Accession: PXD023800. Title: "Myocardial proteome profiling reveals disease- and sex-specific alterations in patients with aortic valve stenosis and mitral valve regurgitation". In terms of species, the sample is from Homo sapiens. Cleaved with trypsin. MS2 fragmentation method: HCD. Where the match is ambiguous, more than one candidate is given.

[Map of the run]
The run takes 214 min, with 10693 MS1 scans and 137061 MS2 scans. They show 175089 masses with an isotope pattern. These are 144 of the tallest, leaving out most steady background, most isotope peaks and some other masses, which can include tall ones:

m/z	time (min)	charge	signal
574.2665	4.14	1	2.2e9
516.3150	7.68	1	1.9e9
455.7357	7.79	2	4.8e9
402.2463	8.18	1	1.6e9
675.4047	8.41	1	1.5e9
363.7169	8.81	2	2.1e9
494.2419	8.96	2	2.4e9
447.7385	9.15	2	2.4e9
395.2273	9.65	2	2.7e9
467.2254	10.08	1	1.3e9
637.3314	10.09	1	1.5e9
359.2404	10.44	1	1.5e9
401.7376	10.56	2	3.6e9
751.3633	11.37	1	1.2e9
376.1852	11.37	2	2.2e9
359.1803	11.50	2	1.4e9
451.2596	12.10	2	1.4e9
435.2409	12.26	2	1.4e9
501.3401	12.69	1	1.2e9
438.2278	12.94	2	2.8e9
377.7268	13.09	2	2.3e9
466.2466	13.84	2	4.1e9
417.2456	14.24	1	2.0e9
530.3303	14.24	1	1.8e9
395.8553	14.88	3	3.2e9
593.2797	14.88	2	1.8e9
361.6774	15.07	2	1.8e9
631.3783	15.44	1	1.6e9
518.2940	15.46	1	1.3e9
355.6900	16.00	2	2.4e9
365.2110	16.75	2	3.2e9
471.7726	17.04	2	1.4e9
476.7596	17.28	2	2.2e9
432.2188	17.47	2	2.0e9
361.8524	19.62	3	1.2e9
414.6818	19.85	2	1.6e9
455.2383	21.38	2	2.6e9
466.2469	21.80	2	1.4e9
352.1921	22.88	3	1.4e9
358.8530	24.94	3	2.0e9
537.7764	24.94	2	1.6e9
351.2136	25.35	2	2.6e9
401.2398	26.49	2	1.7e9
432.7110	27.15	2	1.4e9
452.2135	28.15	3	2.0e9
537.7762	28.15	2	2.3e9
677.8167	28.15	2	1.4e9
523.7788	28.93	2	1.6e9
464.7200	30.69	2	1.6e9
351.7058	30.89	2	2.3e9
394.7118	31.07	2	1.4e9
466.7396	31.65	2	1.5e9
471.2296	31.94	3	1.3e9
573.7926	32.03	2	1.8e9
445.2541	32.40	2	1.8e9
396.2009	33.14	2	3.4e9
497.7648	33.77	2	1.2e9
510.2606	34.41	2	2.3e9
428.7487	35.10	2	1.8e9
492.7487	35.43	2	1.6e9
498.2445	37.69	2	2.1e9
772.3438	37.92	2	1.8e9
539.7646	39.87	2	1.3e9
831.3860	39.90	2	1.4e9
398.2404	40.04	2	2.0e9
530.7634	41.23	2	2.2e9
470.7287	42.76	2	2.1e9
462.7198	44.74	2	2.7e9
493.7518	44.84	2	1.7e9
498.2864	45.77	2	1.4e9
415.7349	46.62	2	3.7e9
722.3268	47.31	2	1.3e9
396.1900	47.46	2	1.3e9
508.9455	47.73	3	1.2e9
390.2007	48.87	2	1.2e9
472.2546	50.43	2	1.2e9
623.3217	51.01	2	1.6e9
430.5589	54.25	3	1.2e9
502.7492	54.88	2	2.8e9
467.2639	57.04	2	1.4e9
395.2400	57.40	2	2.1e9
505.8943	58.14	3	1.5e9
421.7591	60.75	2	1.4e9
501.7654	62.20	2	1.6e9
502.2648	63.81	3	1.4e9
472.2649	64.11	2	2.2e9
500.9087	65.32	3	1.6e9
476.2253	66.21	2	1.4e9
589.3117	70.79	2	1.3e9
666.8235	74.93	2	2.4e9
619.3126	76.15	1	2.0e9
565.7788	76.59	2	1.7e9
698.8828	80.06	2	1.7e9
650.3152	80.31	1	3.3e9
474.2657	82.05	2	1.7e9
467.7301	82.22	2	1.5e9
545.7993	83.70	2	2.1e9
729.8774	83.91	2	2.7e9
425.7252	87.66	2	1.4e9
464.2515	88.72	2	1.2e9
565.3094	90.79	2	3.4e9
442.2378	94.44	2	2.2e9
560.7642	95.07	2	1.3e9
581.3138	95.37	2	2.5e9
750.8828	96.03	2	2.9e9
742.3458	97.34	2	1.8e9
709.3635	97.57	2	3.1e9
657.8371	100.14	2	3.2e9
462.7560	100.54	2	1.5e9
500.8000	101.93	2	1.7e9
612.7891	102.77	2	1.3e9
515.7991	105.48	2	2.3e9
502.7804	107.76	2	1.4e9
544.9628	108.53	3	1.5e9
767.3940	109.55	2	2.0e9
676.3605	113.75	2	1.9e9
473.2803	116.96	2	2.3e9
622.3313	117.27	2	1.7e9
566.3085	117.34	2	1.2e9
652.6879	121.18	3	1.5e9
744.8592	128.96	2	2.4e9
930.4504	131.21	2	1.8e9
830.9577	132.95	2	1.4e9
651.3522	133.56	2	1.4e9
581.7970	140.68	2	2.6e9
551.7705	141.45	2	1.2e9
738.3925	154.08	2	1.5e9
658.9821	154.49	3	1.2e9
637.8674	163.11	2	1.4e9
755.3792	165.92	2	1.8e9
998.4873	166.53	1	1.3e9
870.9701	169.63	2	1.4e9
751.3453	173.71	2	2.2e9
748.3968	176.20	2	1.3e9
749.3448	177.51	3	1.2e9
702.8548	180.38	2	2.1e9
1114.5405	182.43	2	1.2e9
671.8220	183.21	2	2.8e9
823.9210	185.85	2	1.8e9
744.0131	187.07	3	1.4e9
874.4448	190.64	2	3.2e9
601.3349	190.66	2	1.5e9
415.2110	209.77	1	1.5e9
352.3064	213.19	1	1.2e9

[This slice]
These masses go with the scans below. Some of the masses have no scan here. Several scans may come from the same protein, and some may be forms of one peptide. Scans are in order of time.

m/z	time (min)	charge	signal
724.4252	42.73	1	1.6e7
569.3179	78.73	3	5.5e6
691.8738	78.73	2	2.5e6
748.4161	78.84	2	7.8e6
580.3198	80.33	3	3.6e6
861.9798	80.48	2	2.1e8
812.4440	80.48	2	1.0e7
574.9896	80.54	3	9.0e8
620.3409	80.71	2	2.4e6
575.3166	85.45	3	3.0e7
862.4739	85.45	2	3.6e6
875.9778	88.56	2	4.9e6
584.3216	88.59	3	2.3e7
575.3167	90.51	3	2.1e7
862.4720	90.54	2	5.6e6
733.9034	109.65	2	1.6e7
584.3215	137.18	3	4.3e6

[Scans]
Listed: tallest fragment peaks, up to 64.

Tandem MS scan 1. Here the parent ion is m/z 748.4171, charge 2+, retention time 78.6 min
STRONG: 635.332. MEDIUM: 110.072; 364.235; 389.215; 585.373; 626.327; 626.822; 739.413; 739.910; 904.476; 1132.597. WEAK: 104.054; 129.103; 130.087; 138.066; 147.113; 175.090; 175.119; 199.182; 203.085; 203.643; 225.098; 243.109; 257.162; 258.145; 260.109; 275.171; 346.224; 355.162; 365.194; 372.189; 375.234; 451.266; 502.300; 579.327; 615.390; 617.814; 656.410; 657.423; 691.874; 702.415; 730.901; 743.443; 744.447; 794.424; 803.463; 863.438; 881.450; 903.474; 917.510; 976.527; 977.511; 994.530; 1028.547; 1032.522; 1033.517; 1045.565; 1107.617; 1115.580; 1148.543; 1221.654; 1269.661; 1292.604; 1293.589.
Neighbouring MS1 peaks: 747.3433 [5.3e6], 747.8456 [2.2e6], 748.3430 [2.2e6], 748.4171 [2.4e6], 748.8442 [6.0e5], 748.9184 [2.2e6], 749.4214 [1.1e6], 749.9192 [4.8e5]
Fragment annotation:
mz,ion
147.113,y1
275.171,y2
389.215,y3
502.300,y4
702.415,y6
803.463,y7
917.510,y8
1045.565,y9
1132.597,y10
1269.661,y11
635.332,y11(2+)
691.874,y12(2+)
364.235,b3
451.266,b4
579.327,b5
794.424,b7
881.450,b8
994.530,b9
1107.617,b10
1221.654,b11
129.103,y1-H2O
130.087,y1-NH3
257.162,y2-H2O
258.145,y2-NH3
372.189,y3-NH3
1028.547,y9-NH3
1115.580,y10-NH3
626.327,y11-H2O(2+)
626.822,y11-NH3(2+)
346.224,b3-H2O
863.438,b8-H2O
976.527,b9-H2O
977.511,b9-NH3
199.182,a2
739.413,prec-H2O(2+)
739.910,prec-NH3(2+)
225.098,internal HS
243.109,internal QN
110.072,H immonium
Candidate: LLHSQNTSLINQK
Assignment confidence: 99%
Also possible: none found

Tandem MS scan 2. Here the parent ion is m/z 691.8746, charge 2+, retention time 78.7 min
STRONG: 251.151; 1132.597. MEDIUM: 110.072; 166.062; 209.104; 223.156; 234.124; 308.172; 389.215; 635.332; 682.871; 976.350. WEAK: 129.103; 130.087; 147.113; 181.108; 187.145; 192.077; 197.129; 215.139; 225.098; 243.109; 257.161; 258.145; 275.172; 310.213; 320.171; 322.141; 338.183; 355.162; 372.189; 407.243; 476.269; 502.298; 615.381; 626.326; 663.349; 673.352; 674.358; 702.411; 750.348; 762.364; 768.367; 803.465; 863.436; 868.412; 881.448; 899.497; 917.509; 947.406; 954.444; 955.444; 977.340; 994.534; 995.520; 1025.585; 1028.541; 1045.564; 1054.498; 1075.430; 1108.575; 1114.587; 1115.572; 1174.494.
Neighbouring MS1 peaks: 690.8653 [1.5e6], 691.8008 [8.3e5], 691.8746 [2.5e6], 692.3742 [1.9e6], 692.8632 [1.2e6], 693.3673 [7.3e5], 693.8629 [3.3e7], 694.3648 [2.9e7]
Compared with scan 1, the neutral mass is about 113.09 Da lighter. The peaks in common include scan 1's y3, y4, y6, y7, y8, y9, y10 and y11(2+). Shifted by that mass: that scan's b3 to 251.151 (b2 here), b4 to 338.183 (b3 here), b8 to 768.367 (b7 here), b9 to 881.448 (b8 here), b10 to 994.534 (b9 here).
Fragment annotation:
mz,ion
147.113,y1
275.172,y2
389.215,y3
502.298,y4
615.381,y5
702.411,y6
803.465,y7
917.509,y8
1045.564,y9
1132.597,y10
635.332,y11(2+)
251.151,b2
338.183,b3
768.367,b7
881.448,b8
994.534,b9
1108.575,b10
129.103,y1-H2O
130.087,y1-NH3
257.161,y2-H2O
258.145,y2-NH3
372.189,y3-NH3
899.497,y8-H2O
1028.541,y9-NH3
1114.587,y10-H2O
1115.572,y10-NH3
626.326,y11-H2O(2+)
320.171,b3-H2O
750.348,b7-H2O
863.436,b8-H2O
223.156,a2
682.871,prec-H2O(2+)
225.098,internal HS
243.109,internal QN
110.072,H immonium
Candidate: LHSQNTSLINQK
Assignment confidence: 99%
Also possible: none found

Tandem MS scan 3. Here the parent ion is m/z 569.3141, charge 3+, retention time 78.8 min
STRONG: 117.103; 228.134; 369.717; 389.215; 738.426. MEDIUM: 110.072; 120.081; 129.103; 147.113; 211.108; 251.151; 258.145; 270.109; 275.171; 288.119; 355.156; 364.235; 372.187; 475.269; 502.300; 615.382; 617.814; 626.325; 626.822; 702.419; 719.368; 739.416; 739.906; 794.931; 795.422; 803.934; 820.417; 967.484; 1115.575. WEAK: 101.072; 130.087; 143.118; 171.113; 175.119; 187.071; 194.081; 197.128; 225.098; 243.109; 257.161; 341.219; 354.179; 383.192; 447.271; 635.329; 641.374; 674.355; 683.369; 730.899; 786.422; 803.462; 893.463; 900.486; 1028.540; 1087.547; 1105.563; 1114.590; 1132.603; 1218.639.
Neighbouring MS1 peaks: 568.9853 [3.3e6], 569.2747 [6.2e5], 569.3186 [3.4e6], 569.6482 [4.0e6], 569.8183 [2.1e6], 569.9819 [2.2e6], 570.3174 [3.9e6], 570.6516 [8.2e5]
Fragment annotation: none made
Candidate: no peptide assigned

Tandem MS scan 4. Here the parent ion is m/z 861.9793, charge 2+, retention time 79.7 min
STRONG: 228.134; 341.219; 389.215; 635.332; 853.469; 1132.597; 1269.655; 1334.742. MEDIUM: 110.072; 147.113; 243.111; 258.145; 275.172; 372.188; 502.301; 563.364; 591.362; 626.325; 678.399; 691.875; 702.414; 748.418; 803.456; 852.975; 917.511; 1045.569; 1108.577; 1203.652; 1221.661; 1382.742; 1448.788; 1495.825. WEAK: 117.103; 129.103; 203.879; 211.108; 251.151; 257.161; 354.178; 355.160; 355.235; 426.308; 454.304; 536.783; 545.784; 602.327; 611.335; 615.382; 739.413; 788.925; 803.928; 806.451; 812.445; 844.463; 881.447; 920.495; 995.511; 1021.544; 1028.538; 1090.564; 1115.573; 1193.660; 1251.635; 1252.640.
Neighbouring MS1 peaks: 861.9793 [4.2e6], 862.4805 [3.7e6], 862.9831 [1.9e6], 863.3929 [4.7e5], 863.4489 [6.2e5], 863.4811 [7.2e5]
Relative to scan 1, the neutral mass is about 227.12 Da heavier. Shared peaks include scan 1's y4, y6, y8, y9, y10, y11, y11(2+) and y12(2+). Moved by the same mass: that scan's b3 to 591.362 (b5 here), b4 to 678.399 (b6 here), b5 to 806.451 (b7 here), b7 to 1021.544 (b9 here), b8 to 1108.577 (b10 here).
Fragment annotation:
mz,ion
147.113,y1
275.172,y2
389.215,y3
502.301,y4
615.382,y5
702.414,y6
917.511,y8
1045.569,y9
1132.597,y10
1269.655,y11
635.332,y11(2+)
1382.742,y12
691.875,y12(2+)
1495.825,y13
748.418,y13(2+)
812.445,y14(2+)
228.134,b2
341.219,b3
454.304,b4
591.362,b5
678.399,b6
806.451,b7
920.495,b8
1021.544,b9
1108.577,b10
1221.661,b11
611.335,b11(2+)
1334.742,b12
1448.788,b13
788.925,b14(2+)
129.103,y1-H2O
257.161,y2-H2O
258.145,y2-NH3
372.188,y3-NH3
1028.538,y9-NH3
1115.573,y10-NH3
1251.635,y11-H2O
1252.640,y11-NH3
626.325,y11-H2O(2+)
739.413,y13-H2O(2+)
803.928,y14-NH3(2+)
211.108,b2-NH3
1090.564,b10-H2O
545.784,b10-H2O(2+)
1203.652,b11-H2O
602.327,b11-H2O(2+)
426.308,a4
563.364,a5
1193.660,a11
852.975,prec-H2O(2+)
853.469,prec-NH3(2+)
243.111,internal QN
251.151,internal LH
355.235,internal QLL
110.072,H immonium
Candidate: VQLLHSQNTSLINQK
Assignment confidence: 99%
Also possible: none found

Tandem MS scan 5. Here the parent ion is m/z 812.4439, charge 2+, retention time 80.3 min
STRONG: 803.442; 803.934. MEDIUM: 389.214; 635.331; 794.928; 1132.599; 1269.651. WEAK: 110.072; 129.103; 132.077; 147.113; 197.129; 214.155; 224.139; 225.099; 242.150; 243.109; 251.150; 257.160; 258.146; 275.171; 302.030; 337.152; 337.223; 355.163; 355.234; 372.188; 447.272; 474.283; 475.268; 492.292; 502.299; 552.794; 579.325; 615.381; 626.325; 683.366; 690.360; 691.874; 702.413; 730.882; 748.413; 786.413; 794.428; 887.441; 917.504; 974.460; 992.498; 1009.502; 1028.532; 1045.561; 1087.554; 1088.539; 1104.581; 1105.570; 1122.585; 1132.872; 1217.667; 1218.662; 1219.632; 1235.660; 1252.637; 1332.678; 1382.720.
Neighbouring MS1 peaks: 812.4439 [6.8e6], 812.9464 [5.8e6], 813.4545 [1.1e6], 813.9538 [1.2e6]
Relative to scan 4, this peptide measures about 99.07 Da lighter. The two peak together, so the shorter may have broken off the longer in the ion source. Recurring here: scan 4's y8, y9, y10, y11, y11(2+), y12, y12(2+) and y13(2+). Moved by the same mass: that scan's b3 to 242.150 (b2 here), b4 to 355.234 (b3 here), b5 to 492.292 (b4 here), b6 to 579.325 (b5 here), b10 to 1009.502 (b9 here).
Fragment annotation:
mz,ion
147.113,y1
275.171,y2
389.214,y3
502.299,y4
615.381,y5
702.413,y6
917.504,y8
1045.561,y9
1132.599,y10
1269.651,y11
635.331,y11(2+)
1382.720,y12
691.874,y12(2+)
748.413,y13(2+)
242.150,b2
355.234,b3
492.292,b4
579.325,b5
1009.502,b9
1122.585,b10
1235.660,b11
129.103,y1-H2O
257.160,y2-H2O
258.146,y2-NH3
372.188,y3-NH3
1028.532,y9-NH3
1252.637,y11-NH3
626.325,y11-H2O(2+)
683.366,y12-NH3(2+)
224.139,b2-H2O
337.223,b3-H2O
474.283,b4-H2O
475.268,b4-NH3
690.360,b6-NH3
1104.581,b10-H2O
1105.570,b10-NH3
552.794,b10-H2O(2+)
1217.667,b11-H2O
1332.678,b12-NH3
730.882,b13-NH3(2+)
214.155,a2
803.442,prec-H2O(2+)
803.934,prec-NH3(2+)
225.099,internal HS
243.109,internal QN
251.150,internal LH
110.072,H immonium
Candidate: QLLHSQNTSLINQK
Assignment confidence: 99%
Also possible: none found

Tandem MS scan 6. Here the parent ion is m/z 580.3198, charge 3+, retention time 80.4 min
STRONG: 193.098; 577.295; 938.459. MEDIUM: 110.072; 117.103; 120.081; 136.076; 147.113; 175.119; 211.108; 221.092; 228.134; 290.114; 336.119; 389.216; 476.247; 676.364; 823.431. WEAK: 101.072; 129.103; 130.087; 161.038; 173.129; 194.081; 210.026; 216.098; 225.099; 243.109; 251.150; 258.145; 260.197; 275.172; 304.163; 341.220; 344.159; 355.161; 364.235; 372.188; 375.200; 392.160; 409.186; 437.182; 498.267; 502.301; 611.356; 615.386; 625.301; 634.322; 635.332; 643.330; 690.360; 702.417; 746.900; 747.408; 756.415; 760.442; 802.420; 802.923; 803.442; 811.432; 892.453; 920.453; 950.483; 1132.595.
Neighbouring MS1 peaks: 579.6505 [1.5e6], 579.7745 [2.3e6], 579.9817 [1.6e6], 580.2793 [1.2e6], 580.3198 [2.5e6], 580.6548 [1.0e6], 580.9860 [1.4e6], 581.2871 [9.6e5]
Against scan 4, the neutral mass is about 15.99 Da heavier. Shared peaks include scan 4's b3, y1, y2, y3, y4, y5, y6 and y10. Shifted by that mass, divided by the ion's charge: scan 4's y11(2+) to 643.330, y13(2+) to 756.415.
Fragment annotation:
mz,ion
147.113,y1
275.172,y2
389.216,y3
502.301,y4
615.386,y5
702.417,y6
1132.595,y10
643.330,y11(2+)
756.415,y13(2+)
228.134,b2
341.220,b3
129.103,y1-H2O
130.087,y1-NH3
258.145,y2-NH3
372.188,y3-NH3
634.322,y11-H2O(2+)
747.408,y13-H2O(2+)
811.432,y14-H2O(2+)
211.108,b2-NH3
344.159,internal QNT
101.072,Q immonium
110.072,H immonium
Candidate: VQLLH(ox)SQNTSLINQK
Assignment confidence: 70%
Also possible: none found

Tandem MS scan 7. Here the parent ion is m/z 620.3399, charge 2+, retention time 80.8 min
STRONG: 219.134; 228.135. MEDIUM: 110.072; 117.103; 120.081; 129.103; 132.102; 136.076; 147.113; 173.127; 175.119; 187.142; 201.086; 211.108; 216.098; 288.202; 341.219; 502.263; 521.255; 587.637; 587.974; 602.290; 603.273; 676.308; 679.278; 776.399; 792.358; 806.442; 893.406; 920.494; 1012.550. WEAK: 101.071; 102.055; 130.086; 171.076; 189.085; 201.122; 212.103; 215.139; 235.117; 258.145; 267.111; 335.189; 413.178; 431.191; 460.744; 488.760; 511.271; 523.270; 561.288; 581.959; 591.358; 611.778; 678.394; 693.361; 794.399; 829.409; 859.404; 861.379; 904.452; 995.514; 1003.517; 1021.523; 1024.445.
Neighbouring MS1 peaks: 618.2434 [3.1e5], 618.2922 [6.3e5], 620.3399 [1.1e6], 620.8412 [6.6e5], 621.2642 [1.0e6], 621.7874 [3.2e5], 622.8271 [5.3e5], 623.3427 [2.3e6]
Compared with scan 4, this peptide measures about 483.28 Da lighter. The peaks in common include that scan's b2, b3, b5, b6, b7, b8 and b9. Moved by the same mass: that scan's y5 to 132.102 (y1 here), y6 to 219.134 (y2 here), y13 to 1012.550 (y9 here).
Fragment annotation:
mz,ion
132.102,y1
219.134,y2
1012.550,y9
228.135,b2
341.219,b3
591.358,b5
678.394,b6
806.442,b7
920.494,b8
460.744,b8(2+)
1021.523,b9
511.271,b9(2+)
201.122,y2-H2O
995.514,y9-NH3
211.108,b2-NH3
1003.517,b9-H2O
502.263,b9-H2O(2+)
431.191,internal SQNT
101.071,Q immonium
110.072,H immonium
Candidate: VQLLHSQNTSL
Assignment confidence: 99%
Also possible: none found

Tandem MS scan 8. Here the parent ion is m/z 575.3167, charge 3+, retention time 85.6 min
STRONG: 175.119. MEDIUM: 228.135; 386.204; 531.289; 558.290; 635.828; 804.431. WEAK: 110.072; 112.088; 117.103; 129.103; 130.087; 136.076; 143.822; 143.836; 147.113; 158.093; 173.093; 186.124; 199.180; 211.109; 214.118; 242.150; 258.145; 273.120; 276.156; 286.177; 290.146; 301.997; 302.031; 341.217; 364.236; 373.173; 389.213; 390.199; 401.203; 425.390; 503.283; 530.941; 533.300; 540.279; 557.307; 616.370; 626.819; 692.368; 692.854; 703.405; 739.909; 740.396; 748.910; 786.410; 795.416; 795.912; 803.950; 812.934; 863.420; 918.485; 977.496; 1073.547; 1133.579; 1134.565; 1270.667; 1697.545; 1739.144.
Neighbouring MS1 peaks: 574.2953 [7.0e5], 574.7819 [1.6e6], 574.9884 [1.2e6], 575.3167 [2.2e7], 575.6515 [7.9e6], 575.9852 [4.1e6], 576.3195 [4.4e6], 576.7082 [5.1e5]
Compared with scan 4, this peptide measures about 0.98 Da heavier. The peaks in common include scan 4's b2, b3 and y1. Moved by the same mass: that scan's y2 to 276.156, y3 to 390.199, y4 to 503.283, y5 to 616.370, y6 to 703.405.
Fragment annotation:
mz,ion
147.113,y1
276.156,y2
390.199,y3
503.283,y4
616.370,y5
703.405,y6
918.485,y8
1133.579,y10
635.828,y11(2+)
692.368,y12(2+)
748.910,y13(2+)
812.934,y14(2+)
228.135,b2
341.217,b3
129.103,y1-H2O
130.087,y1-NH3
258.145,y2-H2O
373.173,y3-NH3
558.290,y10-H2O(2+)
626.819,y11-H2O(2+)
739.909,y13-H2O(2+)
740.396,y13-NH3(2+)
211.109,b2-NH3
242.150,internal QL
364.236,internal LLH
110.072,H immonium
Candidate: VQLLHSQNTSLINQ(deam)K
Assignment confidence: 95%
Also possible: none found

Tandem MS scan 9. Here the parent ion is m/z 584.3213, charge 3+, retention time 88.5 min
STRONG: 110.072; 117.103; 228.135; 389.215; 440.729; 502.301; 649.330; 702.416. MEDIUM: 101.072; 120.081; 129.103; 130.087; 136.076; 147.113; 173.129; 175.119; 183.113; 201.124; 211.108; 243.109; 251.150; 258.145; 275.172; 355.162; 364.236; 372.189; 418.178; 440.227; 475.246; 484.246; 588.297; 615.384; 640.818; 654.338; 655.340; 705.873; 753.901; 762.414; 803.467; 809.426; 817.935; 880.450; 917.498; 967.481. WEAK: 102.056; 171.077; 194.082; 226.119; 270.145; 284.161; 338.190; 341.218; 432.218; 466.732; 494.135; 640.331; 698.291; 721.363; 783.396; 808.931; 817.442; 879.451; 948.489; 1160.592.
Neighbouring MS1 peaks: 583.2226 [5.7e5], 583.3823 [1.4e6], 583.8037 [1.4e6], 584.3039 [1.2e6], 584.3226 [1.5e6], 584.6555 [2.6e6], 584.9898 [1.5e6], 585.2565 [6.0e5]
Compared with scan 4, this peptide measures about 28.00 Da heavier. The peaks in common include scan 4's b3, y1, y2, y3, y4, y5, y6 and y8. Shifted by that mass, divided by the ion's charge: scan 4's b8 to 948.489, y10 to 1160.592, y11(2+) to 649.330, y12(2+) to 705.873, y13(2+) to 762.414.
Fragment annotation:
mz,ion
147.113,y1
275.172,y2
389.215,y3
502.301,y4
615.384,y5
702.416,y6
803.467,y7
917.498,y8
1160.592,y10
649.330,y11(2+)
705.873,y12(2+)
762.414,y13(2+)
228.135,b2
341.218,b3
948.489,b8
129.103,y1-H2O
130.087,y1-NH3
258.145,y2-NH3
372.189,y3-NH3
640.331,y11-H2O(2+)
640.818,y11-NH3(2+)
753.901,y13-NH3(2+)
817.442,y14-H2O(2+)
817.935,y14-NH3(2+)
211.108,b2-NH3
173.129,internal SL-CO
183.113,internal SL-H2O
201.124,internal SL
243.109,internal QN
251.150,internal LH
364.236,internal LLH
101.072,Q immonium
110.072,H immonium
Candidate: VQLLHS(fo)QNTSLINQK
Assignment confidence: 85%
Also possible: none found

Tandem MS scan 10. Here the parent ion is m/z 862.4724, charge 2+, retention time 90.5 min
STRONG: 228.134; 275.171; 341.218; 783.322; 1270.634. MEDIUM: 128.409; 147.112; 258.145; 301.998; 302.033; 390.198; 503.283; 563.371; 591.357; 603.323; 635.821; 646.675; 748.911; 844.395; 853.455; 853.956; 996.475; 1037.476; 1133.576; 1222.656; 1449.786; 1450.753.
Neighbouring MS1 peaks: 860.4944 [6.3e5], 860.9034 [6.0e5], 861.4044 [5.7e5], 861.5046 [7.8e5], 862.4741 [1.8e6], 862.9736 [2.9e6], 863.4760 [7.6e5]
The same neutral mass as scan 8, at another charge, but 5 min later. A modification may sit on another residue here, which would move the fragments between the two sites. Shared peaks include scan 8's b2, b3, y1, y3, y4, y10, y11(2+) and y13(2+).
Fragment annotation:
mz,ion
147.112,y1
275.171,y2
390.198,y3
503.283,y4
1133.576,y10
1270.634,y11
635.821,y11(2+)
748.911,y13(2+)
228.134,b2
341.218,b3
591.357,b5
258.145,y2-NH3
853.455,prec-H2O(2+)
853.956,prec-NH3(2+)
Candidate: VQLLHSQNTSLIN(deam)QK
Assignment confidence: 98%
Also possible: none found

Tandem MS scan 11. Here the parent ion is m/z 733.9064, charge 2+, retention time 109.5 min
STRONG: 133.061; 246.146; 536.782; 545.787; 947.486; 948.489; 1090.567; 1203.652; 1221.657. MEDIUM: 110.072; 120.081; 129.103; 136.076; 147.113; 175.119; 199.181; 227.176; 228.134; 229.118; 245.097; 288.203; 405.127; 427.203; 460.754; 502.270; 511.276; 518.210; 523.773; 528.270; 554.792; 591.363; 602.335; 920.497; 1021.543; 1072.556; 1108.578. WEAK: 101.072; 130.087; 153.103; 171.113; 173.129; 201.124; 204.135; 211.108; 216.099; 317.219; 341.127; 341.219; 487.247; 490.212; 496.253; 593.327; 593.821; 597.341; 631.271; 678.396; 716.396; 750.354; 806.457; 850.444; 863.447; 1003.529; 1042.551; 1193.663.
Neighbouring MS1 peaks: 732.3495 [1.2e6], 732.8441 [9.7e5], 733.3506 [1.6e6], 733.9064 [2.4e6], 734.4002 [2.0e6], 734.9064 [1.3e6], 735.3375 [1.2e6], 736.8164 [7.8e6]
Compared with scan 7, this peptide measures about 227.13 Da heavier. Shared peaks include that scan's b3, b5, b6, b7, b8, b8(2+), b9 and b9(2+).
Fragment annotation:
mz,ion
133.061,y1
246.146,y2
228.134,b2
341.219,b3
591.363,b5
678.396,b6
806.457,b7
920.497,b8
460.754,b8(2+)
1021.543,b9
511.276,b9(2+)
1108.578,b10
554.792,b10(2+)
1221.657,b11
229.118,y2-NH3
211.108,b2-NH3
1003.529,b9-H2O
502.270,b9-H2O(2+)
1090.567,b10-H2O
545.787,b10-H2O(2+)
1203.652,b11-H2O
602.335,b11-H2O(2+)
1193.663,a11
173.129,internal SL-CO
199.181,internal LL-CO
201.124,internal SL
216.099,internal SQ
227.176,internal LL
101.072,Q immonium
110.072,H immonium
Candidate: VQLLHSQNTSLIN
Assignment confidence: 99%
Also possible: none found

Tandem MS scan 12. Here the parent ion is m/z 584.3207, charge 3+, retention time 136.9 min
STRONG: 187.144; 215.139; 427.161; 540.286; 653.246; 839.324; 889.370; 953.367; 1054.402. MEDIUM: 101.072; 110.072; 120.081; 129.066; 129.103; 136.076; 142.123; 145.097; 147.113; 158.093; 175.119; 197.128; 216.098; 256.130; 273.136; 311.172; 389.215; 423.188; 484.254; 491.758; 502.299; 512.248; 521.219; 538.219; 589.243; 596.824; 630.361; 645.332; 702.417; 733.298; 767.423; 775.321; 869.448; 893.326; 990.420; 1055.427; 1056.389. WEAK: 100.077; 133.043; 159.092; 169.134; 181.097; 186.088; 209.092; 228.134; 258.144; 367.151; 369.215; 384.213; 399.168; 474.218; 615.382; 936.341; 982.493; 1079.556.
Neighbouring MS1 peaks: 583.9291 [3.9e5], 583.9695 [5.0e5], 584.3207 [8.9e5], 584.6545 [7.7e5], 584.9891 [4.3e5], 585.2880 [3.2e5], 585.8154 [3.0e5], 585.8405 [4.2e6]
Fragment annotation:
mz,ion
147.113,y1
389.215,y3
502.299,y4
615.382,y5
702.417,y6
256.130,b2
369.215,b3
129.103,y1-H2O
258.144,y2-NH3
100.077,a1
228.134,a2
101.072,Q immonium
110.072,H immonium
Candidate: (fo)-VQLLHSQNTSLINQK
Assignment confidence: 40%
Also possible: none found

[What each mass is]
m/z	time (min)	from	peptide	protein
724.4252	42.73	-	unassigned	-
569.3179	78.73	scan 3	unassigned	-
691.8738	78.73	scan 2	LHSQNTSLINQK	MYH7 (or a close relative)
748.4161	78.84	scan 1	LLHSQNTSLINQK	MYH7 (or a close relative)
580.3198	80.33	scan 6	VQLLH(ox)SQNTSLINQK (uncertain)	MYH7 (or a close relative), if the peptide is right
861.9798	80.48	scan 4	VQLLHSQNTSLINQK	MYH7 (or a close relative)
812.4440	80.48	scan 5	QLLHSQNTSLINQK	MYH7 (or a close relative)
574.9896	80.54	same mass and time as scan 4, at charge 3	VQLLHSQNTSLINQK	MYH7 (or a close relative)
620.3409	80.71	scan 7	VQLLHSQNTSL	MYH7 (or a close relative)
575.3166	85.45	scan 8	VQLLHSQNTSLINQ(deam)K	MYH7 (or a close relative)
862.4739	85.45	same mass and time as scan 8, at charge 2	VQLLHSQNTSLINQ(deam)K	MYH7 (or a close relative)
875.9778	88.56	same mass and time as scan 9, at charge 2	VQLLHS(fo)QNTSLINQK	MYH7 (or a close relative)
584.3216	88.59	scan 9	VQLLHS(fo)QNTSLINQK	MYH7 (or a close relative)
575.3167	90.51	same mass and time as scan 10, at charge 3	VQLLHSQNTSLIN(deam)QK	MYH7 (or a close relative)
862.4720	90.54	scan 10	VQLLHSQNTSLIN(deam)QK	MYH7 (or a close relative)
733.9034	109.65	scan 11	VQLLHSQNTSLIN	MYH7 (or a close relative)
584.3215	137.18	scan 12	(fo)-VQLLHSQNTSLINQK (only a guess)	MYH7 (or a close relative), if the peptide is right

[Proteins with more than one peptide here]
- Scans 1, 2, 4, 5, 7, 8, 9, 10 and 11: 6 peptides of Myosin-7 (MYH7, P12883). These scans cover residues 1713-1727 of its 1935 residues. Each could also come from a close relative. Scans 6 and 12 may belong here too.